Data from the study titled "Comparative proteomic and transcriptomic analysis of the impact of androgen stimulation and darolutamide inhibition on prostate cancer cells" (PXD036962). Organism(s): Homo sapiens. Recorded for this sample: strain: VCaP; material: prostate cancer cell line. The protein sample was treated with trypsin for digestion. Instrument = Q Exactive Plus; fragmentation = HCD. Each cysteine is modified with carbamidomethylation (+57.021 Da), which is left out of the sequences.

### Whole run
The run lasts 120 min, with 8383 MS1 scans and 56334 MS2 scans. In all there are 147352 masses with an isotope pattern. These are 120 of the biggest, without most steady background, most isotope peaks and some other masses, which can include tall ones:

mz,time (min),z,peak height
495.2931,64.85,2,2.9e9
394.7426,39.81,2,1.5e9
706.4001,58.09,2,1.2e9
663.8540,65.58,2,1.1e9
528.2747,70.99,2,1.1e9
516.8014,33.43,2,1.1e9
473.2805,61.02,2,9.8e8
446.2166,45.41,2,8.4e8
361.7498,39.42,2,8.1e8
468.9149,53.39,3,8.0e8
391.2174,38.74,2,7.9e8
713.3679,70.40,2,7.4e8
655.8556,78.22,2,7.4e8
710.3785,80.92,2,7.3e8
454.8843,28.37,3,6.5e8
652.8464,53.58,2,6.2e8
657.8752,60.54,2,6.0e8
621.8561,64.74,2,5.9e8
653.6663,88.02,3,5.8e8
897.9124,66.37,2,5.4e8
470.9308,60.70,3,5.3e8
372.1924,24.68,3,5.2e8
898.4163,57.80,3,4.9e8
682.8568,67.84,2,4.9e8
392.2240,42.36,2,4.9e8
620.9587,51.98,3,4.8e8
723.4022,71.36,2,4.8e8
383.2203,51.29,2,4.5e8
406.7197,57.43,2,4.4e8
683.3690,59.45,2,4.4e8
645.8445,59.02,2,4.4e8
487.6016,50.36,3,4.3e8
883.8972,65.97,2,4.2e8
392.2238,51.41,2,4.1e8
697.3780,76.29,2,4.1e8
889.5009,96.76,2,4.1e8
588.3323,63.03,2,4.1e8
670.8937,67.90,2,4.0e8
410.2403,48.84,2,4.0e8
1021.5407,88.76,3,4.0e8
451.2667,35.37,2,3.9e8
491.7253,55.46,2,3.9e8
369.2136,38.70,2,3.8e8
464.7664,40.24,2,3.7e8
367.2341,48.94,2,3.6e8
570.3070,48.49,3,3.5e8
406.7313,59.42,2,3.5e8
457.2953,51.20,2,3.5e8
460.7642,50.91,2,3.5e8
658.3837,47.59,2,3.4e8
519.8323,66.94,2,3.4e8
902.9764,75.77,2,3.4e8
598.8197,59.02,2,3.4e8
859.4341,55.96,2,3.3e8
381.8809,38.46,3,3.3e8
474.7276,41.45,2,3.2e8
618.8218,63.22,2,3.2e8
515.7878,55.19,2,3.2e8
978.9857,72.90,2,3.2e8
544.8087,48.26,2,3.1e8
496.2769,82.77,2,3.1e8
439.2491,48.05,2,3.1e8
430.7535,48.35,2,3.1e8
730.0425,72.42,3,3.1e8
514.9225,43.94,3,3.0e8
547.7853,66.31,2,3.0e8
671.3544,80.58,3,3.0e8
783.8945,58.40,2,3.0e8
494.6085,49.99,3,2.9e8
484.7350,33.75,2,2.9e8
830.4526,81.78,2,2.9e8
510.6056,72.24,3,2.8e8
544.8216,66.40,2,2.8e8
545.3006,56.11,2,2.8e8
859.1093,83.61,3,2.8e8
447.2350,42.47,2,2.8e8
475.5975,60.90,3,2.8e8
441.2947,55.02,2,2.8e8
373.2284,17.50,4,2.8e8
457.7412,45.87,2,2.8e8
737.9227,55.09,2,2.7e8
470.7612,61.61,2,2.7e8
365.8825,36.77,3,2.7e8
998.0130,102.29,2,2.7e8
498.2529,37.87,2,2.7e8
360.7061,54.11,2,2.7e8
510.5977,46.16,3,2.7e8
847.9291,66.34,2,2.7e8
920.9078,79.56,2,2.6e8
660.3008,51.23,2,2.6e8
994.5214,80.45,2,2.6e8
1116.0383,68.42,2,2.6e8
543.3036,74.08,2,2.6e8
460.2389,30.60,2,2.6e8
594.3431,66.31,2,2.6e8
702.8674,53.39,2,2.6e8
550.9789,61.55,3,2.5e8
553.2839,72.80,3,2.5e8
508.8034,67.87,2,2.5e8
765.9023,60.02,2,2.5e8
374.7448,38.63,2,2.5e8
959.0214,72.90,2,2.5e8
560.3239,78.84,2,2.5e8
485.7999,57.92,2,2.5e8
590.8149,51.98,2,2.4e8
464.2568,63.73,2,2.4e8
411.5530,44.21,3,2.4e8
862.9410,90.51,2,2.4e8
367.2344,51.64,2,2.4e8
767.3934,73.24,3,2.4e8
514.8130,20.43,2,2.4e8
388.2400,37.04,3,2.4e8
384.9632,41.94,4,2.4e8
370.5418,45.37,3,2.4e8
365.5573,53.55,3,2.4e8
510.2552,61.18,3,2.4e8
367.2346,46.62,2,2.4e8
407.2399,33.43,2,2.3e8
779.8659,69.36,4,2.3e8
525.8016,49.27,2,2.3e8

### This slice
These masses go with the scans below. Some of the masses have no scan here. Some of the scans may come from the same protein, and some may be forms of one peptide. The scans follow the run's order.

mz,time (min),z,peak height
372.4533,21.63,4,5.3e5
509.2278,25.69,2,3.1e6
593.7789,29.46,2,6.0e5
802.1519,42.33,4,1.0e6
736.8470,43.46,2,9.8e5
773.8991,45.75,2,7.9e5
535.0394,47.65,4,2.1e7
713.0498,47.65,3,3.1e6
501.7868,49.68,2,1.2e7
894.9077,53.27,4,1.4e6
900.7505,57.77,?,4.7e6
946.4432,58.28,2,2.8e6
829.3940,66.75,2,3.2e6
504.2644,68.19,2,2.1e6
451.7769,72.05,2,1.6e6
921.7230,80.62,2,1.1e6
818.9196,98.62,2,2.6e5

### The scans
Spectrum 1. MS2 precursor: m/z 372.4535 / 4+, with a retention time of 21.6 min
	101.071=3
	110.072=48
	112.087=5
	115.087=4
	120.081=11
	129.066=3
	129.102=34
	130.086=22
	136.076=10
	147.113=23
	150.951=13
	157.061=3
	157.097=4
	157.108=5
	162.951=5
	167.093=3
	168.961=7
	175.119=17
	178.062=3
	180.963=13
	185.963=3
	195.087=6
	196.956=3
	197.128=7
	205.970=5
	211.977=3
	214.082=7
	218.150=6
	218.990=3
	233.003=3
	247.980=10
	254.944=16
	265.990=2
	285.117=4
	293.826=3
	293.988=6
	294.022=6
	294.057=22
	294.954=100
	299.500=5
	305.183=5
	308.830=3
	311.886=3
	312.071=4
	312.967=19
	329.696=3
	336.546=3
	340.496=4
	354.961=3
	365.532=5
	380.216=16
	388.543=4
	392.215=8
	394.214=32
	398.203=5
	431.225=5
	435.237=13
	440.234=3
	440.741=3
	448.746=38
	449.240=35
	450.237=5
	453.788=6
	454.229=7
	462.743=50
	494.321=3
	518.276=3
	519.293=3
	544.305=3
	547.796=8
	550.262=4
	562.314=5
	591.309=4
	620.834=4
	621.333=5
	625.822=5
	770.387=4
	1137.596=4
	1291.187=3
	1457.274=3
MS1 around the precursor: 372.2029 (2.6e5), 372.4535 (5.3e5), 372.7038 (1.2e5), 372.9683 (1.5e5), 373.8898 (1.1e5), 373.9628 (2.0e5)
Shortlist:
  RFTRPEHLGSSAK isolated at M+1 [99%]
What each peak is:
- 110.072: imm. H
- 112.087: imm. R-NH3
- 120.081: imm. F
- 129.102: y1-H2O
- 130.086: y1-NH3
- 147.113: y1
- 218.150: y2
- 305.183: y3
- 308.830: b7+++
- 329.696: b5++
- 365.532: b9+++
- 392.215: y4
- 394.214: b6++
- 431.225: y5-H2O
- 449.240: y5
- 454.229: b7-NH3++
- 462.743: b7++
- 519.293: b8++
- 544.305: b4-NH3
- 547.796: b9++
- 562.314: y6
- 591.309: b10++
- 625.822: b11-H2O++
- 770.387: b6-NH3

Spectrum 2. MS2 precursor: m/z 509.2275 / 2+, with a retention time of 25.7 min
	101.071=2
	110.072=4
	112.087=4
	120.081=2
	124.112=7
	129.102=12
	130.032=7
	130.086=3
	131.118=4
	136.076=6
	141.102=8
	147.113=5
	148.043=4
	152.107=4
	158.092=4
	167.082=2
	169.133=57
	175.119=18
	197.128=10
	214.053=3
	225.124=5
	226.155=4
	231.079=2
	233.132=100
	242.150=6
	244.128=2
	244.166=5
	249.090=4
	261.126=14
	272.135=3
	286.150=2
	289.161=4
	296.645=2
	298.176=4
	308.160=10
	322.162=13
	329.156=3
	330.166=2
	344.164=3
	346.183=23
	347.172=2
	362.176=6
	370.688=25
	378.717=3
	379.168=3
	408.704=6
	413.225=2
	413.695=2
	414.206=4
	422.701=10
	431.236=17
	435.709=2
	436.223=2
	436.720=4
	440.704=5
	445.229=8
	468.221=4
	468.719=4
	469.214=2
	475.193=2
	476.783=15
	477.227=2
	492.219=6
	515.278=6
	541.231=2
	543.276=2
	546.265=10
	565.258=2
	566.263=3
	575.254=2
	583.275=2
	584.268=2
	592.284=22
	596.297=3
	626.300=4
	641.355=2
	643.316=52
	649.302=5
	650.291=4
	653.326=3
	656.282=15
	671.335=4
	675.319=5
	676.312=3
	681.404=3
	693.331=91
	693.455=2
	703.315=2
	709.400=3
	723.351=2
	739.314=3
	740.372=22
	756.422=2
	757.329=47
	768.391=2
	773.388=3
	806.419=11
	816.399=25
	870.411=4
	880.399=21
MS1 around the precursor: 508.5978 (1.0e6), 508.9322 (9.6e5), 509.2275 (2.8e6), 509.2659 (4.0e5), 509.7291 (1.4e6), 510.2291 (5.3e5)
Shortlist:
  M(ox)ITM(ox)YGNR [99%]
What each peak is:
- 112.087: imm. R-NH3
- 136.076: imm. Y
- 158.092: y1-NH3
- 175.119: y1
- 197.128: b2-CH4SO
- 233.132: a2
- 261.126: b2
- 272.135: y2-NH3
- 289.161: y2
- 298.176: b3-CH4SO
- 329.156: y3-NH3
- 344.164: b3-H2O
- 346.183: y3
- 347.172: y6-CH4SO++
- 362.176: b3
- 379.168: y6++
- 435.709: y7++
- 477.227: p-CH4SO++
- 492.219: y4-NH3
- 592.284: y5-CH4SO
- 656.282: y5
- 693.331: y6-CH4SO
- 739.314: y6-H2O
- 757.329: y6
- 806.419: y7-CH4SO
- 870.411: y7

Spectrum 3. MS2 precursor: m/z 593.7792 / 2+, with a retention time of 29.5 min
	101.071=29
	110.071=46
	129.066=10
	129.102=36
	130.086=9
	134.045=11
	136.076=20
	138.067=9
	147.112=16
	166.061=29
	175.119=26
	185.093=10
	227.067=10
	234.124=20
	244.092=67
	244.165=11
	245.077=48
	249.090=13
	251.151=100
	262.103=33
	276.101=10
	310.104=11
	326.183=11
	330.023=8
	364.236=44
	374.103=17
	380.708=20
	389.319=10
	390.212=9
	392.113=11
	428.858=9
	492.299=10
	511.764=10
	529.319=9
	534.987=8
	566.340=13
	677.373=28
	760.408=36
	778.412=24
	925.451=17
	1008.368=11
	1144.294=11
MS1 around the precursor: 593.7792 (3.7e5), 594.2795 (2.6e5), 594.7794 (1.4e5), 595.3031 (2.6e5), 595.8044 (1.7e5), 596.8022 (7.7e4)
Shortlist:
  LHLQGQTM(ox)QD [99%]
What each peak is:
- 101.071: imm. Q
- 110.071: imm. H
- 134.045: y1
- 244.092: y2-H2O
- 245.077: y2-NH3
- 249.090: internal TM(ox)
- 251.151: b2
- 262.103: y2
- 276.101: internal M(ox)Q
- 364.236: b3
- 380.708: b7-H2O++
- 392.113: y3-NH3
- 492.299: b4
- 677.373: b6
- 760.408: b7-H2O
- 778.412: b7
- 925.451: b8

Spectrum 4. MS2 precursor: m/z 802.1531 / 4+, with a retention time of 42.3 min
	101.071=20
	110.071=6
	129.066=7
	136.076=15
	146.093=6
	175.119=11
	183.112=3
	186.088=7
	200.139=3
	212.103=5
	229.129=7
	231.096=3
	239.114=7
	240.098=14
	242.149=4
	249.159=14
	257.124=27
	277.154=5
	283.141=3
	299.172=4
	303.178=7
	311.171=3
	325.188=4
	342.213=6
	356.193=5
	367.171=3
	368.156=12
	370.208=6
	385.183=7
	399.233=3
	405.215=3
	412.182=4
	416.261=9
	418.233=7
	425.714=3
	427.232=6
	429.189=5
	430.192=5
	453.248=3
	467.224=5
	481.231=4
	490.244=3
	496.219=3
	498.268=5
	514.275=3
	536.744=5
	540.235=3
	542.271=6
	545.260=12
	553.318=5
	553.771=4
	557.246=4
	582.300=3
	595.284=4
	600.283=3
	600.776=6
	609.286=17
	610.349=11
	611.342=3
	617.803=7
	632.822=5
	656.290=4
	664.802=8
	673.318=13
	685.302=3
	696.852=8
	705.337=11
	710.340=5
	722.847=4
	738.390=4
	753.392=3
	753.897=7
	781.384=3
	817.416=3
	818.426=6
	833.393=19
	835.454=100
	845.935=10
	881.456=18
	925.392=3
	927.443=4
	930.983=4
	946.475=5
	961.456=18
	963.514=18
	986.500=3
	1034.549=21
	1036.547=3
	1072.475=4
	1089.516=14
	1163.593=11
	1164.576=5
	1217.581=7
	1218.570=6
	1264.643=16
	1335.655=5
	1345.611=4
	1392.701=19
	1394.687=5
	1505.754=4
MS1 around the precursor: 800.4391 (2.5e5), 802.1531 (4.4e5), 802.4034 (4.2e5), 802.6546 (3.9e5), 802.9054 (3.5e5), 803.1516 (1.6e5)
Shortlist:
  LYQHYQQQQQVAGGALGATEAQPQGHLQR [99%]
What each peak is:
- 101.071: imm. Q
- 110.071: imm. H
- 129.066: internal AG
- 136.076: imm. Y
- 175.119: y1
- 186.088: internal QG
- 229.129: internal QQ-CO
- 231.096: internal TE
- 242.149: internal LQ
- 249.159: a2
- 257.124: internal QQ
- 277.154: b2
- 283.141: internal PQG
- 299.172: internal QVA
- 303.178: y2
- 356.193: internal QQV
- 385.183: internal QQQ
- 399.233: y3-NH3
- 405.215: b3
- 416.261: y3
- 418.233: y7++
- 427.232: internal QQVA
- 429.189: internal YQH
- 430.192: internal TEAQ
- 481.231: b7++
- 514.275: a4
- 536.744: b8-NH3++
- 542.271: b4
- 545.260: b8++
- 553.318: y4
- 557.246: internal QHYQ
- 582.300: y10++
- 600.283: b9-H2O++
- 600.776: b9-NH3++
- 609.286: b9++
- 610.349: y5
- 632.822: y11++
- 664.802: b10-NH3++
- 673.318: b10++
- 696.852: y13++
- 705.337: b5
- 722.847: b11++
- 738.390: y6
- 753.392: y14++
- 817.416: y16++
- 818.426: y7-NH3
- 833.393: b6
- 835.454: y7
- 845.935: y17++
- 881.456: y18++
- 927.443: b17-NH3++
- 930.983: y19++
- 946.475: y8-NH3
- 961.456: b7
- 963.514: y8
- 986.500: y20-NH3++
- 1034.549: y9
- 1072.475: b8-NH3
- 1089.516: b8
- 1163.593: y10
- 1217.581: b9
- 1264.643: y11
- 1335.655: y12
- 1345.611: b10
- 1392.701: y13

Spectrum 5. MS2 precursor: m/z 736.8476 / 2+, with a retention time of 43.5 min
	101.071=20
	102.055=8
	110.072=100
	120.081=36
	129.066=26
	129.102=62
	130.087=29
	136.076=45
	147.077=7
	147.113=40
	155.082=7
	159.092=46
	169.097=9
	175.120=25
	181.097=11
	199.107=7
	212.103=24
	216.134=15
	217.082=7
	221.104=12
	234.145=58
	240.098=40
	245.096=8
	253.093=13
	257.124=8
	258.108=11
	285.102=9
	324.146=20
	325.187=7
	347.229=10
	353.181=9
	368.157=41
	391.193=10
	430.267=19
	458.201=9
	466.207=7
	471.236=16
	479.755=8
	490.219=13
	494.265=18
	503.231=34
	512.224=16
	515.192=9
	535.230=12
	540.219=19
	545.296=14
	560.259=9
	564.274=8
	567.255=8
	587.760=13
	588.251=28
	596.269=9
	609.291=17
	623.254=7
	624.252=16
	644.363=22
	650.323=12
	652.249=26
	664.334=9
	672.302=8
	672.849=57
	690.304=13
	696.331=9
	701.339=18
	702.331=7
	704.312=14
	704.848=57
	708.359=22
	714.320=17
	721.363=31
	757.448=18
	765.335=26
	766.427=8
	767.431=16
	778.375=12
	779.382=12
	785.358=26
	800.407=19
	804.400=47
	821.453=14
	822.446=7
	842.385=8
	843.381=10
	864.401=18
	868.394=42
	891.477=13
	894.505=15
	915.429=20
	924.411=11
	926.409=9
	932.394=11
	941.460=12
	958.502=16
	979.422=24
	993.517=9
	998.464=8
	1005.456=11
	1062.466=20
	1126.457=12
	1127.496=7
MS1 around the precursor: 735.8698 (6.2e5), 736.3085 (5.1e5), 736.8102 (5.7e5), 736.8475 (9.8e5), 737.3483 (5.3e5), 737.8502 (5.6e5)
Shortlist:
  (pyro)-QQQM(ox)HIVDM(ox)LSK [99%]
What each peak is:
- 101.071: imm. Q
- 110.072: imm. H
- 129.102: y1-H2O
- 130.087: y1-NH3
- 147.113: y1
- 212.103: a2
- 216.134: y2-H2O
- 234.145: y2
- 240.098: b2
- 347.229: y3
- 368.157: b3
- 430.267: y4-CH4SO
- 479.755: y8++
- 490.219: b8++
- 494.265: y4
- 515.192: b4
- 545.296: y5-CH4SO
- 588.251: b5-CH4SO
- 609.291: y5
- 624.252: a5
- 644.363: y6-CH4SO
- 652.249: b5
- 701.339: b6-CH4SO
- 704.848: p-CH4SO++
- 708.359: y6
- 757.448: y7-CH4SO
- 765.335: b6
- 800.407: b7-CH4SO
- 864.401: b7
- 894.505: y8-CH4SO
- 915.429: b8-CH4SO
- 958.502: y8
- 979.422: b8
- 1062.466: b9-CH4SO
- 1126.457: b9
Further peaks fit a co-eluting peptide: TDWHM(ox)AFTGM(ox)SR (2+, m/z 736.31): y1 175.120, b2 217.082, y4 466.207, b4 540.219, y5 567.255, y6 714.320, y7 785.358, y8 932.394

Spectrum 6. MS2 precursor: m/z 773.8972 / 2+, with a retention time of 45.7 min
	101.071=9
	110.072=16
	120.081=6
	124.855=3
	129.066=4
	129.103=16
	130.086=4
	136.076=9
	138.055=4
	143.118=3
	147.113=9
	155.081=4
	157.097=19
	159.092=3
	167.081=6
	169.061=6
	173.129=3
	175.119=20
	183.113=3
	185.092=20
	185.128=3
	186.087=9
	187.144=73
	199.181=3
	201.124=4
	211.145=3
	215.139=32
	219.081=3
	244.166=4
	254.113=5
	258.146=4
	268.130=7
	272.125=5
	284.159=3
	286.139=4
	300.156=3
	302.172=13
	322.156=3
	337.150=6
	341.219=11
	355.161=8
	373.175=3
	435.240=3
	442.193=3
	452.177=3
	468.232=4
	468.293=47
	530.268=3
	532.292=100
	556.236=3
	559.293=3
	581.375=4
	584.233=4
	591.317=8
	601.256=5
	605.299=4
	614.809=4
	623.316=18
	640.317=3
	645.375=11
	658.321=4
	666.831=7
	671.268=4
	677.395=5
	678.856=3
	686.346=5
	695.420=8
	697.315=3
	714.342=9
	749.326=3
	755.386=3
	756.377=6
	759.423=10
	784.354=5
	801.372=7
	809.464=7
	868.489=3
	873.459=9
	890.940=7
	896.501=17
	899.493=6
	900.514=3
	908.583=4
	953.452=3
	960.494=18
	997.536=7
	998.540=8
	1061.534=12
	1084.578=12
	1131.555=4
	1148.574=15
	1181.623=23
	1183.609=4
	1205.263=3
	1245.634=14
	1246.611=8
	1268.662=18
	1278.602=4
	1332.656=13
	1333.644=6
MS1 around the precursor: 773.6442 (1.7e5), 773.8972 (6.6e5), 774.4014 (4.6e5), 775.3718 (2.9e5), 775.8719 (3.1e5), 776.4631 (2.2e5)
Shortlist:
  TISPSTSNNIPLM(ox)R [99%]
What each peak is:
- 157.097: internal SP-CO
- 167.081: internal SP-H2O
- 173.129: internal IS-CO
- 175.119: y1
- 183.113: internal IS-H2O
- 185.092: internal SP
- 187.144: a2
- 201.124: internal IS
- 211.145: internal IP
- 215.139: b2
- 254.113: internal SPS-H2O
- 268.130: internal PST-H2O
- 272.125: internal SPS
- 284.159: b3-H2O
- 286.139: internal PST
- 302.172: b3
- 322.156: y2
- 373.175: internal SPST
- 435.240: y3
- 468.293: y4-CH4SO
- 532.292: y4
- 581.375: y5-CH4SO
- 591.317: y11-CH4SO++
- 601.256: internal PSTSNN
- 614.809: y11-NH3++
- 623.316: y11++
- 645.375: y5
- 658.321: y12-NH3++
- 666.831: y12++
- 695.420: y6-CH4SO
- 759.423: y6
- 809.464: y7-CH4SO
- 873.459: y7
- 896.501: y8-CH4SO
- 960.494: y8
- 1061.534: y9
- 1084.578: y10-CH4SO
- 1131.555: y10-NH3
- 1148.574: y10
- 1181.623: y11-CH4SO
- 1245.634: y11
- 1268.662: y12-CH4SO
- 1332.656: y12

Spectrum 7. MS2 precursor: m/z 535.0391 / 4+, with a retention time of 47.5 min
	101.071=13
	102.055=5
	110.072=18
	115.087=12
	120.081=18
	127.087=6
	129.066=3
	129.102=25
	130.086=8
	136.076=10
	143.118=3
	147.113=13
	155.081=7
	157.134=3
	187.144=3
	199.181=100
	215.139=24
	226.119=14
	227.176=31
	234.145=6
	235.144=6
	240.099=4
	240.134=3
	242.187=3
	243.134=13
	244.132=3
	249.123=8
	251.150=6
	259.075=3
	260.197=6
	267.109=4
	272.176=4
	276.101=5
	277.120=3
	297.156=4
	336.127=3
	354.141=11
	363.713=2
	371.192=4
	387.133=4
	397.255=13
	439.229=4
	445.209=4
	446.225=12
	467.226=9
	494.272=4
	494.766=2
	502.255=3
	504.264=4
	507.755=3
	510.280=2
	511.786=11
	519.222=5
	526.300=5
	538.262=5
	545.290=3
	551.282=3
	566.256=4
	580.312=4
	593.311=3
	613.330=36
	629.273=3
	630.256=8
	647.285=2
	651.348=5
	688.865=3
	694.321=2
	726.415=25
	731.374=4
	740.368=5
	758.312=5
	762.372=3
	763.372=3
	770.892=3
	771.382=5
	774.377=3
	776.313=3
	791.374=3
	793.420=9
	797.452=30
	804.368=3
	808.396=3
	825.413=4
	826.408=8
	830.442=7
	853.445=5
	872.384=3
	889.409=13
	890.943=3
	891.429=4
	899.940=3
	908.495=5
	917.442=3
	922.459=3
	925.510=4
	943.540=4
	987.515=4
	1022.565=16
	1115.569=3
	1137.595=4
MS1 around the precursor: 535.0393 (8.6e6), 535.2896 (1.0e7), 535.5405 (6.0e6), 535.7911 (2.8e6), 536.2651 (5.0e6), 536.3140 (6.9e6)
Shortlist:
  LILEQM(ox)QKDPQALSEHLK [99%]
What each peak is:
- 101.071: imm. Q
- 102.055: imm. E
- 110.072: imm. H
- 129.102: y1-H2O
- 130.086: y1-NH3
- 147.113: y1
- 199.181: a2
- 215.139: internal LE-CO
- 226.119: internal PQ
- 227.176: b2
- 242.187: y2-H2O
- 243.134: internal LE
- 251.150: internal HL
- 260.197: y2
- 267.109: internal EH
- 276.101: internal QM(ox)
- 297.156: internal PQA
- 336.127: internal SEH-H2O
- 354.141: internal SEH
- 363.713: y6++
- 371.192: internal LEQ
- 397.255: y3
- 467.226: internal LSEH
- 511.786: y9++
- 519.222: internal M(ox)QKD
- 526.300: y4
- 613.330: y5
- 688.865: y12-NH3++
- 726.415: y6
- 770.892: y13++
- 797.452: y7
- 826.408: y14-NH3++
- 925.510: y8
- 1022.565: y9
- 1115.569: b9
- 1137.595: y10

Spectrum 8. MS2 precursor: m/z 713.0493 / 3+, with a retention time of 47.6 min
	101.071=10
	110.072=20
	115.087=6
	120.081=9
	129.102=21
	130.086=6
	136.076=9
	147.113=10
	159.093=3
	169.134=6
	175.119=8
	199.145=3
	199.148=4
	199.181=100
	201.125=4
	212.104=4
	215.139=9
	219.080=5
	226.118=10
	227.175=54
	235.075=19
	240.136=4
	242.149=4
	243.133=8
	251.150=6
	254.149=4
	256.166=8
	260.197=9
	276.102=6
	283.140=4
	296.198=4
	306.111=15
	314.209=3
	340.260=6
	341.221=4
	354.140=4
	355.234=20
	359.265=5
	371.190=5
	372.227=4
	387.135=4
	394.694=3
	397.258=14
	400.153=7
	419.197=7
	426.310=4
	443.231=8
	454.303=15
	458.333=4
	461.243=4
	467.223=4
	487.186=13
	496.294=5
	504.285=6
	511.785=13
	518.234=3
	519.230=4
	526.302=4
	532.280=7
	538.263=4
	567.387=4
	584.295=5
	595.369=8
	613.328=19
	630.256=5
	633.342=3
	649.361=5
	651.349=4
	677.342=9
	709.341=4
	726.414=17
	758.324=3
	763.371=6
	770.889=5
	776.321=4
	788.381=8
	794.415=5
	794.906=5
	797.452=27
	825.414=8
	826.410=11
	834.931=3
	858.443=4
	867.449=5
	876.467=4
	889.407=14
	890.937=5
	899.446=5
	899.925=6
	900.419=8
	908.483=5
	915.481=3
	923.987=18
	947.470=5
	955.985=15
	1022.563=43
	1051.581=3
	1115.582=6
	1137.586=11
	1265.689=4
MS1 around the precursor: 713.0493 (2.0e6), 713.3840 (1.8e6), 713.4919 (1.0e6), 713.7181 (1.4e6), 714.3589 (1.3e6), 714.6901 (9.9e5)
The same neutral mass as scan 7, in a different charge state and at about the same time. The peaks in common include that scan's y4, y5, y6, y7, y9, y9++, y10 and y13++.
Shortlist:
  LILEQM(ox)QKDPQALSEHLK [99%]
What each peak is:
- 101.071: imm. Q
- 110.072: imm. H
- 129.102: y1-H2O
- 130.086: y1-NH3
- 147.113: y1
- 199.181: a2
- 201.125: internal LS
- 215.139: internal LE-CO
- 226.118: internal PQ
- 227.175: b2
- 243.133: internal LE
- 251.150: internal HL
- 260.197: y2
- 276.102: internal QM(ox)
- 340.260: b3
- 354.140: internal SEH
- 371.190: internal LEQ
- 397.258: y3
- 467.223: internal LSEH
- 511.785: y9++
- 526.302: y4
- 613.328: y5
- 633.342: y11++
- 726.414: y6
- 770.889: y13++
- 797.452: y7
- 826.410: y14-NH3++
- 834.931: y14++
- 867.449: y15-CH4SO++
- 890.937: y15-NH3++
- 899.446: y15++
- 908.483: y8-NH3
- 923.987: y16-CH4SO++
- 947.470: y16-NH3++
- 955.985: y16++
- 1022.563: y9
- 1051.581: b9-CH4SO
- 1115.582: b9
- 1137.586: y10
- 1265.689: y11

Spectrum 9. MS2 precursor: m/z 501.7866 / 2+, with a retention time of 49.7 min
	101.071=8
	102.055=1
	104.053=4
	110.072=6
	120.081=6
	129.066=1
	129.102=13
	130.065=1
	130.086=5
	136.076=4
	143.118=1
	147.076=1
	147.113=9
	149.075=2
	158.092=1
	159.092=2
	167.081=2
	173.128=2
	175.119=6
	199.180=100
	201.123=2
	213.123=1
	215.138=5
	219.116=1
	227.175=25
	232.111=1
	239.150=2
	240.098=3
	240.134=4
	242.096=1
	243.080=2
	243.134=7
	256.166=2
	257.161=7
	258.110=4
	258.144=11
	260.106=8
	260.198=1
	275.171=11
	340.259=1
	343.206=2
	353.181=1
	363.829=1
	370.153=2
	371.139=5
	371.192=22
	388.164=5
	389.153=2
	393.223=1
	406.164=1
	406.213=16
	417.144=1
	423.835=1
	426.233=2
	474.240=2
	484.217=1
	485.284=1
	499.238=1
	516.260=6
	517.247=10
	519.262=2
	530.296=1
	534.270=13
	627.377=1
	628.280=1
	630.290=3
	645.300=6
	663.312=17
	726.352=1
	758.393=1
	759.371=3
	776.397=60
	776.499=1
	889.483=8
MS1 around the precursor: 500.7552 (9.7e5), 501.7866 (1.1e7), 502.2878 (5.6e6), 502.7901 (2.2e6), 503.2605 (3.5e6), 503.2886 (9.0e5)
Compared with scan 8, this peptide measures about 1134.57 Da lighter. Shared peaks include that scan's b2, b3 and y1.
Shortlist:
  LILEQMQK [99%]
What each peak is:
- 101.071: imm. Q
- 102.055: imm. E
- 104.053: imm. M
- 129.102: y1-H2O
- 130.086: y1-NH3
- 147.113: y1
- 199.180: a2
- 215.138: internal LE-CO
- 227.175: b2
- 232.111: internal QM-CO
- 240.098: internal EQ-H2O
- 243.134: internal LE
- 257.161: y2-H2O
- 258.110: internal EQ
- 258.144: y2-NH3
- 260.106: internal QM
- 275.171: y2
- 340.259: b3
- 353.181: internal LEQ-H2O
- 371.192: internal LEQ
- 388.164: internal QMQ
- 406.213: y3
- 516.260: y4-H2O
- 517.247: y4-NH3
- 534.270: y4
- 645.300: y5-H2O
- 663.312: y5
- 758.393: y6-H2O
- 759.371: y6-NH3
- 776.397: y6
- 889.483: y7

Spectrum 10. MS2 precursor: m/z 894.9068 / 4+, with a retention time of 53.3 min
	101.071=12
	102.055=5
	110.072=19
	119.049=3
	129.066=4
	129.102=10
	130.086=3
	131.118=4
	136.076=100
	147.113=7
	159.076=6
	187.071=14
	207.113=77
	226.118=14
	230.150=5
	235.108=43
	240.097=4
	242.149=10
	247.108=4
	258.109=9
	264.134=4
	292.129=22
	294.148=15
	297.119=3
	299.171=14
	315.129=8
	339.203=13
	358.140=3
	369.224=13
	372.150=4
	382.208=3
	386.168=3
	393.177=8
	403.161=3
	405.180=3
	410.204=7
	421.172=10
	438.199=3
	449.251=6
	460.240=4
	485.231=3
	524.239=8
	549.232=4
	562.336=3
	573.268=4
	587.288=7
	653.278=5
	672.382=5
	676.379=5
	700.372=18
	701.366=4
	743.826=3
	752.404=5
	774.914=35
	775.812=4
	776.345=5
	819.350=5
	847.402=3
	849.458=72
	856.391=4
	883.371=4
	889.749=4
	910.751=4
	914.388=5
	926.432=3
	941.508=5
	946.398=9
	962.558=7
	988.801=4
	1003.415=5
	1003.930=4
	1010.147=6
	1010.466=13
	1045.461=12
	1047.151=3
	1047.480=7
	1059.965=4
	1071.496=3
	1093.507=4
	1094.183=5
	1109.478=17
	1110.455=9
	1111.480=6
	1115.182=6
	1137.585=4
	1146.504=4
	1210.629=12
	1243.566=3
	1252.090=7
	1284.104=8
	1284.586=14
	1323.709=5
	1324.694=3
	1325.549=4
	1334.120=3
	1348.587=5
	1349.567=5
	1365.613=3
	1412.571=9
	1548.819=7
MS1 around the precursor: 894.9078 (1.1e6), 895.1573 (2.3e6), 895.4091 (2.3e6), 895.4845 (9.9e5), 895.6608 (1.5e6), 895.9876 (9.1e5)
Shortlist:
  YAGEQGLQYPTHLINPSASHSDTPETEETEM(ox)K [99%]
What each peak is:
- 101.071: imm. Q
- 102.055: imm. E
- 110.072: imm. H
- 129.066: internal AG
- 129.102: y1-H2O
- 130.086: y1-NH3
- 136.076: imm. Y
- 147.113: y1
- 159.076: internal SA
- 187.071: internal GE
- 207.113: a2
- 230.150: y2-CH4SO
- 235.108: b2
- 240.097: internal EQ-H2O
- 258.109: internal EQ
- 264.134: a3
- 292.129: b3
- 294.148: y2
- 297.119: internal GEQ-H2O
- 299.171: internal QGL
- 315.129: internal GEQ
- 372.150: internal GEQG
- 386.168: internal AGEQ
- 393.177: a4
- 403.161: b4-H2O
- 405.180: y3-H2O
- 421.172: b4
- 449.251: internal PTHL
- 460.240: y4-CH4SO
- 524.239: y4
- 549.232: b5
- 562.336: internal PTHLI
- 653.278: y5
- 676.379: internal PTHLIN
- 847.402: b8
- 856.391: y23+++
- 883.371: y7
- 910.751: y24+++
- 946.398: y17++
- 1003.415: y18++
- 1010.466: b9
- 1059.965: y19++
- 1109.478: y9
- 1325.549: y11
- 1365.613: y24++
- 1412.571: y12
Further peaks fit a co-eluting peptide: LQPQITM(ox)IPPSAQPPR (2+, m/z 895.49): b2 242.149, b3 339.203, y3 369.224, y7 752.404, y8 849.458, b8 941.508, y11 1210.629, y12 1323.709, y14 1548.819

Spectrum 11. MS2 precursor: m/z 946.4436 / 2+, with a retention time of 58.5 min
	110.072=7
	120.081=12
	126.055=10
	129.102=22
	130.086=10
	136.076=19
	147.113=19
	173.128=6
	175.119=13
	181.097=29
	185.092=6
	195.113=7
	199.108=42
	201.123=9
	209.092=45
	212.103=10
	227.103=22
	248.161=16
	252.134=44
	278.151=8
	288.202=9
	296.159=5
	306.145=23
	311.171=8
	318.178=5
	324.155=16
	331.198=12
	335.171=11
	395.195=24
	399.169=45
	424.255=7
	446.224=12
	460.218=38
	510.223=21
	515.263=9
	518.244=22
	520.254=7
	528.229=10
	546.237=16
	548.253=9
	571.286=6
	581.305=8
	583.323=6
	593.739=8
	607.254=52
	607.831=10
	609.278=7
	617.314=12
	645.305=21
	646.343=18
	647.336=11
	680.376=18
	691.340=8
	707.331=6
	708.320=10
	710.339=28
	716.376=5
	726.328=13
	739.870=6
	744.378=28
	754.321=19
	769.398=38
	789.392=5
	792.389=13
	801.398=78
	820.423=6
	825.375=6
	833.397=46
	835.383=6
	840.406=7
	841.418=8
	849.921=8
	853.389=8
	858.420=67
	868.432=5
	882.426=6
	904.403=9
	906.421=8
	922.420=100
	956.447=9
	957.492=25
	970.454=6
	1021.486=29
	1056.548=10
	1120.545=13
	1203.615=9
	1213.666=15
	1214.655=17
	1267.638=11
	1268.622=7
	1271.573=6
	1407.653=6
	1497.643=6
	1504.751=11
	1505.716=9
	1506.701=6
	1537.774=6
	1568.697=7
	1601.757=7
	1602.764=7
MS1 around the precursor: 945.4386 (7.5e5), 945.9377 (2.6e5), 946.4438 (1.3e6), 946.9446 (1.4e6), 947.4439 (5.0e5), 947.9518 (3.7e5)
Shortlist:
  EPPPGM(ox)FVVPDTVDM(ox)TK [99%]
What each peak is:
- 120.081: imm. F
- 129.102: y1-H2O
- 130.086: y1-NH3
- 147.113: y1
- 199.108: a2
- 209.092: b2-H2O
- 227.103: b2
- 248.161: y2
- 252.134: internal PPG
- 296.159: a3
- 306.145: b3-H2O
- 324.155: b3
- 331.198: y3-CH4SO
- 395.195: y3
- 399.169: internal PPGM(ox)
- 446.224: y4-CH4SO
- 460.218: b5-H2O
- 510.223: y4
- 528.229: internal PDTVD
- 546.237: internal PPGM(ox)F
- 548.253: internal PGM(ox)FV
- 607.254: b6-H2O
- 645.305: internal PPGM(ox)FV
- 646.343: y6-CH4SO
- 710.339: y6
- 754.321: b7-H2O
- 801.398: y15-CH4SO++
- 825.375: y7
- 833.397: y15++
- 853.389: b8-H2O
- 858.420: y8-CH4SO
- 904.403: y8-H2O
- 922.420: y8
- 957.492: y9-CH4SO
- 1021.486: y9
- 1120.545: y10
- 1267.638: y11

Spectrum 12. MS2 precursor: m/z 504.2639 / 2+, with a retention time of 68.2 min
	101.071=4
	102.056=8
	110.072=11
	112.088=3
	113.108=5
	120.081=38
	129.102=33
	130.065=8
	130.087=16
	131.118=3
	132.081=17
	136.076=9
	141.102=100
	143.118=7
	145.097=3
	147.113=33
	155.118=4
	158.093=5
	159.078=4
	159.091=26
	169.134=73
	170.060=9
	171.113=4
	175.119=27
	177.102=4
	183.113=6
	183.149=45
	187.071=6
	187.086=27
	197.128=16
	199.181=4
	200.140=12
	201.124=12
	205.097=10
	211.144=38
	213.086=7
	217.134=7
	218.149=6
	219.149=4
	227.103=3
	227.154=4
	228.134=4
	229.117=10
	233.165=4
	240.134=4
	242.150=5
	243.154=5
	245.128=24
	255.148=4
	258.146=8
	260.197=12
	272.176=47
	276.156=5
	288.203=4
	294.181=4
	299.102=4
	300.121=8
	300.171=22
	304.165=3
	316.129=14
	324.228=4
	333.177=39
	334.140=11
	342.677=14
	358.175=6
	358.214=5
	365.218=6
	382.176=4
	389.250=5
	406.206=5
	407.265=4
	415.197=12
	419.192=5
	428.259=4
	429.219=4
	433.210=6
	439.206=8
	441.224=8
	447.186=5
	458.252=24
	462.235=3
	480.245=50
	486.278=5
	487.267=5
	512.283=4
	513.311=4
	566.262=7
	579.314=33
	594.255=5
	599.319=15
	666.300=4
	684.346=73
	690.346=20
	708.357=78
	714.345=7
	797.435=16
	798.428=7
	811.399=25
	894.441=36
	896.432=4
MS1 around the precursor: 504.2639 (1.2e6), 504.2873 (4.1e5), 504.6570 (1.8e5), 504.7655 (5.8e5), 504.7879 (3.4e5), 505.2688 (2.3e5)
Shortlist:
  LWEVFGEK [99%]
What each peak is:
- 102.056: imm. E
- 120.081: imm. F
- 129.102: y1-H2O
- 130.087: y1-NH3
- 147.113: y1
- 159.091: imm. W
- 258.146: y2-H2O
- 272.176: a2
- 276.156: y2
- 300.171: b2
- 304.165: internal VFG
- 316.129: internal FGE-H2O
- 333.177: y3
- 334.140: internal FGE
- 415.197: internal WEV
- 433.210: internal EVFG
- 439.206: y7-NH3++
- 462.235: y4-H2O
- 480.245: y4
- 579.314: y5
- 690.346: y6-H2O
- 708.357: y6
- 894.441: y7

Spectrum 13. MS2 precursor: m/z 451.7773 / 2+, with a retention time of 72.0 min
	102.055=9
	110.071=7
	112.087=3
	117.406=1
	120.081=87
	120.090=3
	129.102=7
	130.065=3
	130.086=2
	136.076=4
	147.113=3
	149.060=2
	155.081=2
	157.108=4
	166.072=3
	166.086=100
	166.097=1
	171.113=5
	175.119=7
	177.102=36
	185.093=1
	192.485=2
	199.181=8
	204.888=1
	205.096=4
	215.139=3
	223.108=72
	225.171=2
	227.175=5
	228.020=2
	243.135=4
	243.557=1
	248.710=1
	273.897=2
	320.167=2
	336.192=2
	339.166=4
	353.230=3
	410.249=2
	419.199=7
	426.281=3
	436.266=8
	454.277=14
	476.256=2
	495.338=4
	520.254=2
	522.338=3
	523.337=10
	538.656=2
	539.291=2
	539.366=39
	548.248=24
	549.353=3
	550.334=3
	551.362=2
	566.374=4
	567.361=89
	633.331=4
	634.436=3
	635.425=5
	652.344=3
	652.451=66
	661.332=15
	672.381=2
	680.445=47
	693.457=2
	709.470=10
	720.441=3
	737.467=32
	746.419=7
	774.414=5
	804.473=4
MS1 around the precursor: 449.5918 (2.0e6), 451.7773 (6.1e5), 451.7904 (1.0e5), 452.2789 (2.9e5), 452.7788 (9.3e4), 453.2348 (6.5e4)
Shortlist:
  RPVTLIGF [98%]
What each peak is:
- 112.087: imm. R-NH3
- 120.081: imm. F
- 166.086: y1
- 171.113: internal IG
- 199.181: internal LI-CO
- 205.096: y2-H2O
- 215.139: internal TL
- 223.108: y2
- 227.175: internal LI
- 336.192: y3
- 353.230: b3
- 426.281: a4
- 436.266: b4-H2O
- 454.277: b4
- 539.366: a5
- 549.353: b5-H2O
- 567.361: b5
- 652.451: a6
- 680.445: b6
- 709.470: a7
- 720.441: b7-NH3
- 737.467: b7

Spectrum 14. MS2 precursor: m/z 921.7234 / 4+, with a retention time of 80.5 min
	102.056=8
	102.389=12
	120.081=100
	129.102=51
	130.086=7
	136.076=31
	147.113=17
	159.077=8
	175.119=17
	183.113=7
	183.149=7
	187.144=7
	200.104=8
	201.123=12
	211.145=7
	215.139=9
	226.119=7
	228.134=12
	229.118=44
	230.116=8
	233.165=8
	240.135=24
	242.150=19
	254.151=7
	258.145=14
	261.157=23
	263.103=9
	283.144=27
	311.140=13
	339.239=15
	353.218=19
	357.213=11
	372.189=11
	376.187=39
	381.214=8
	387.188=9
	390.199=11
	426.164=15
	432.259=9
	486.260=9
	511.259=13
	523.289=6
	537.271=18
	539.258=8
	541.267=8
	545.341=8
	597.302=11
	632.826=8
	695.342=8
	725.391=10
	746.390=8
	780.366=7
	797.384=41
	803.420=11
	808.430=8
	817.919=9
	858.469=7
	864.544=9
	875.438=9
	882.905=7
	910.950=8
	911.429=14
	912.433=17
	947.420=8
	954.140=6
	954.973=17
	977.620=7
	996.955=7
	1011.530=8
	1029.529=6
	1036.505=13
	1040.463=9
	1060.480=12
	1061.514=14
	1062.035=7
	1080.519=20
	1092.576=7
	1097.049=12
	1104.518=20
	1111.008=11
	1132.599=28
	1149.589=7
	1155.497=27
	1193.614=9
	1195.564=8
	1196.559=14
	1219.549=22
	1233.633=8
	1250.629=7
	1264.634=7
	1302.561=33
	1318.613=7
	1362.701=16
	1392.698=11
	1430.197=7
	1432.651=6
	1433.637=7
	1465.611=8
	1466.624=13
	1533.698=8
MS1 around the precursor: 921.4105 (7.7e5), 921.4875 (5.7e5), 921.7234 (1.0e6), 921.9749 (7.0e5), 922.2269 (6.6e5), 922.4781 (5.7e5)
Shortlist:
  GTVVEPLKPPALFLTGAVETETNVDGEDEEIKER isolated at M+1 [90%]
What each peak is:
- 102.056: imm. E
- 120.081: imm. F
- 159.077: b2
- 175.119: y1
- 228.134: internal GAV
- 230.116: internal TGA
- 240.135: b3-H2O
- 258.145: b3
- 339.239: internal PLK
- 357.213: b4
- 432.259: y3
- 486.260: b5
- 545.341: y4
- 803.420: y6
- 1060.480: y19++
- 1104.518: y9
- 1111.008: y20++
- 1219.549: y10
- 1318.613: y11
- 1430.197: y26++
- 1432.651: y12
- 1533.698: y13

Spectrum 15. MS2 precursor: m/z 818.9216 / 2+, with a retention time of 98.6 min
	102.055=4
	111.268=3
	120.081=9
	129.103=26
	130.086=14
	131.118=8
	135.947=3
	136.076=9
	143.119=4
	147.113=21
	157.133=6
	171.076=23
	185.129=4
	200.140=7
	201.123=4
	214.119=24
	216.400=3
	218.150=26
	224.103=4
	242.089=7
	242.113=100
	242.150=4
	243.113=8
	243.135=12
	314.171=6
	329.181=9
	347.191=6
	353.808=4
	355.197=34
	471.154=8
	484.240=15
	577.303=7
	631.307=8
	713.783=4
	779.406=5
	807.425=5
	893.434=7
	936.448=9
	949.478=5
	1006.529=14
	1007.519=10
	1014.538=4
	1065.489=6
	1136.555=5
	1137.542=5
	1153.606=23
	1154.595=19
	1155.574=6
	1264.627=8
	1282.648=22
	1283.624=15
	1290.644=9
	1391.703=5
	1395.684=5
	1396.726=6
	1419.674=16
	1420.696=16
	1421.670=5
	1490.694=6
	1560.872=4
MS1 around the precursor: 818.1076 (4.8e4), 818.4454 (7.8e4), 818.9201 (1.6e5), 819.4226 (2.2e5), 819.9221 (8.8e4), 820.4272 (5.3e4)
Shortlist:
  (fo)-AAALEFLNRFEEAK [90%]
What each peak is:
- 102.055: imm. E
- 120.081: imm. F
- 129.103: y1-H2O
- 130.086: y1-NH3
- 147.113: y1
- 157.133: internal AL-CO
- 171.076: b2
- 185.129: internal AL
- 200.140: y2-H2O
- 201.123: y2-NH3
- 214.119: a3
- 218.150: y2
- 224.103: b3-H2O
- 242.113: b3
- 243.135: internal LE
- 314.171: internal ALE
- 329.181: y3-H2O
- 347.191: y3
- 355.197: b4
- 484.240: b5
- 577.303: y9++
- 631.307: b6
- 779.406: y6
- 1006.529: y8
- 1014.538: b9
- 1153.606: y9
- 1264.627: y10-H2O
- 1282.648: y10
- 1290.644: b11

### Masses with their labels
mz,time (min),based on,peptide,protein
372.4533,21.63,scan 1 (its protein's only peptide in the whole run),RFTRPEHLGSSAK isolated at M+1,USP27X (or a close relative) (rests on one peptide)
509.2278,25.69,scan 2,M(ox)ITM(ox)YGNR,XPO7
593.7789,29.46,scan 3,LHLQGQTM(ox)QD,UBE2Z
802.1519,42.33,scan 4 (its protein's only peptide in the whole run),LYQHYQQQQQVAGGALGATEAQPQGHLQR,BHLHA15 (rests on one peptide)
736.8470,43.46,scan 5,(pyro)-QQQM(ox)HIVDM(ox)LSK,AFDN
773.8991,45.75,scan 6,TISPSTSNNIPLM(ox)R,PRKD1 (or a close relative)
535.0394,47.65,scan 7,LILEQM(ox)QKDPQALSEHLK,STIP1
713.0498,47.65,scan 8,LILEQM(ox)QKDPQALSEHLK,STIP1
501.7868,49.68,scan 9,LILEQMQK,STIP1
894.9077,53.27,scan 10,YAGEQGLQYPTHLINPSASHSDTPETEETEM(ox)K,PRKD1
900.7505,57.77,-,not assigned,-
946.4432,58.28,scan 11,EPPPGM(ox)FVVPDTVDM(ox)TK,UBE2Z
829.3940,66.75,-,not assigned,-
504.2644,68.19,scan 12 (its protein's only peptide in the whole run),LWEVFGEK,ATG16L1 (rests on one peptide)
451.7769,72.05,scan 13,RPVTLIGF,TMCO4
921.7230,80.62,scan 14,GTVVEPLKPPALFLTGAVETETNVDGEDEEIKER isolated at M+1,PATJ
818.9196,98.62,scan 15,(fo)-AAALEFLNRFEEAK,STIP1

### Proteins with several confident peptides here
- Scans 3 and 11: 2 peptides of Ubiquitin-conjugating enzyme E2 Z (UBE2Z, Q9H832). These scans cover residues 114-130 and 290-299 of its 354 residues.
- Scans 6 and 10: 2 peptides of Serine/threonine-protein kinase D1 (PRKD1, Q15139). These scans cover residues 395-408 and 872-903 of its 912 residues. 1 of the peptides could also come from a close relative.
- Scans 7, 8, 9 and 15: 3 peptides of Stress-induced-phosphoprotein 1 (STIP1, P31948). These scans cover residues 79-92 and 506-523 of its 543 residues.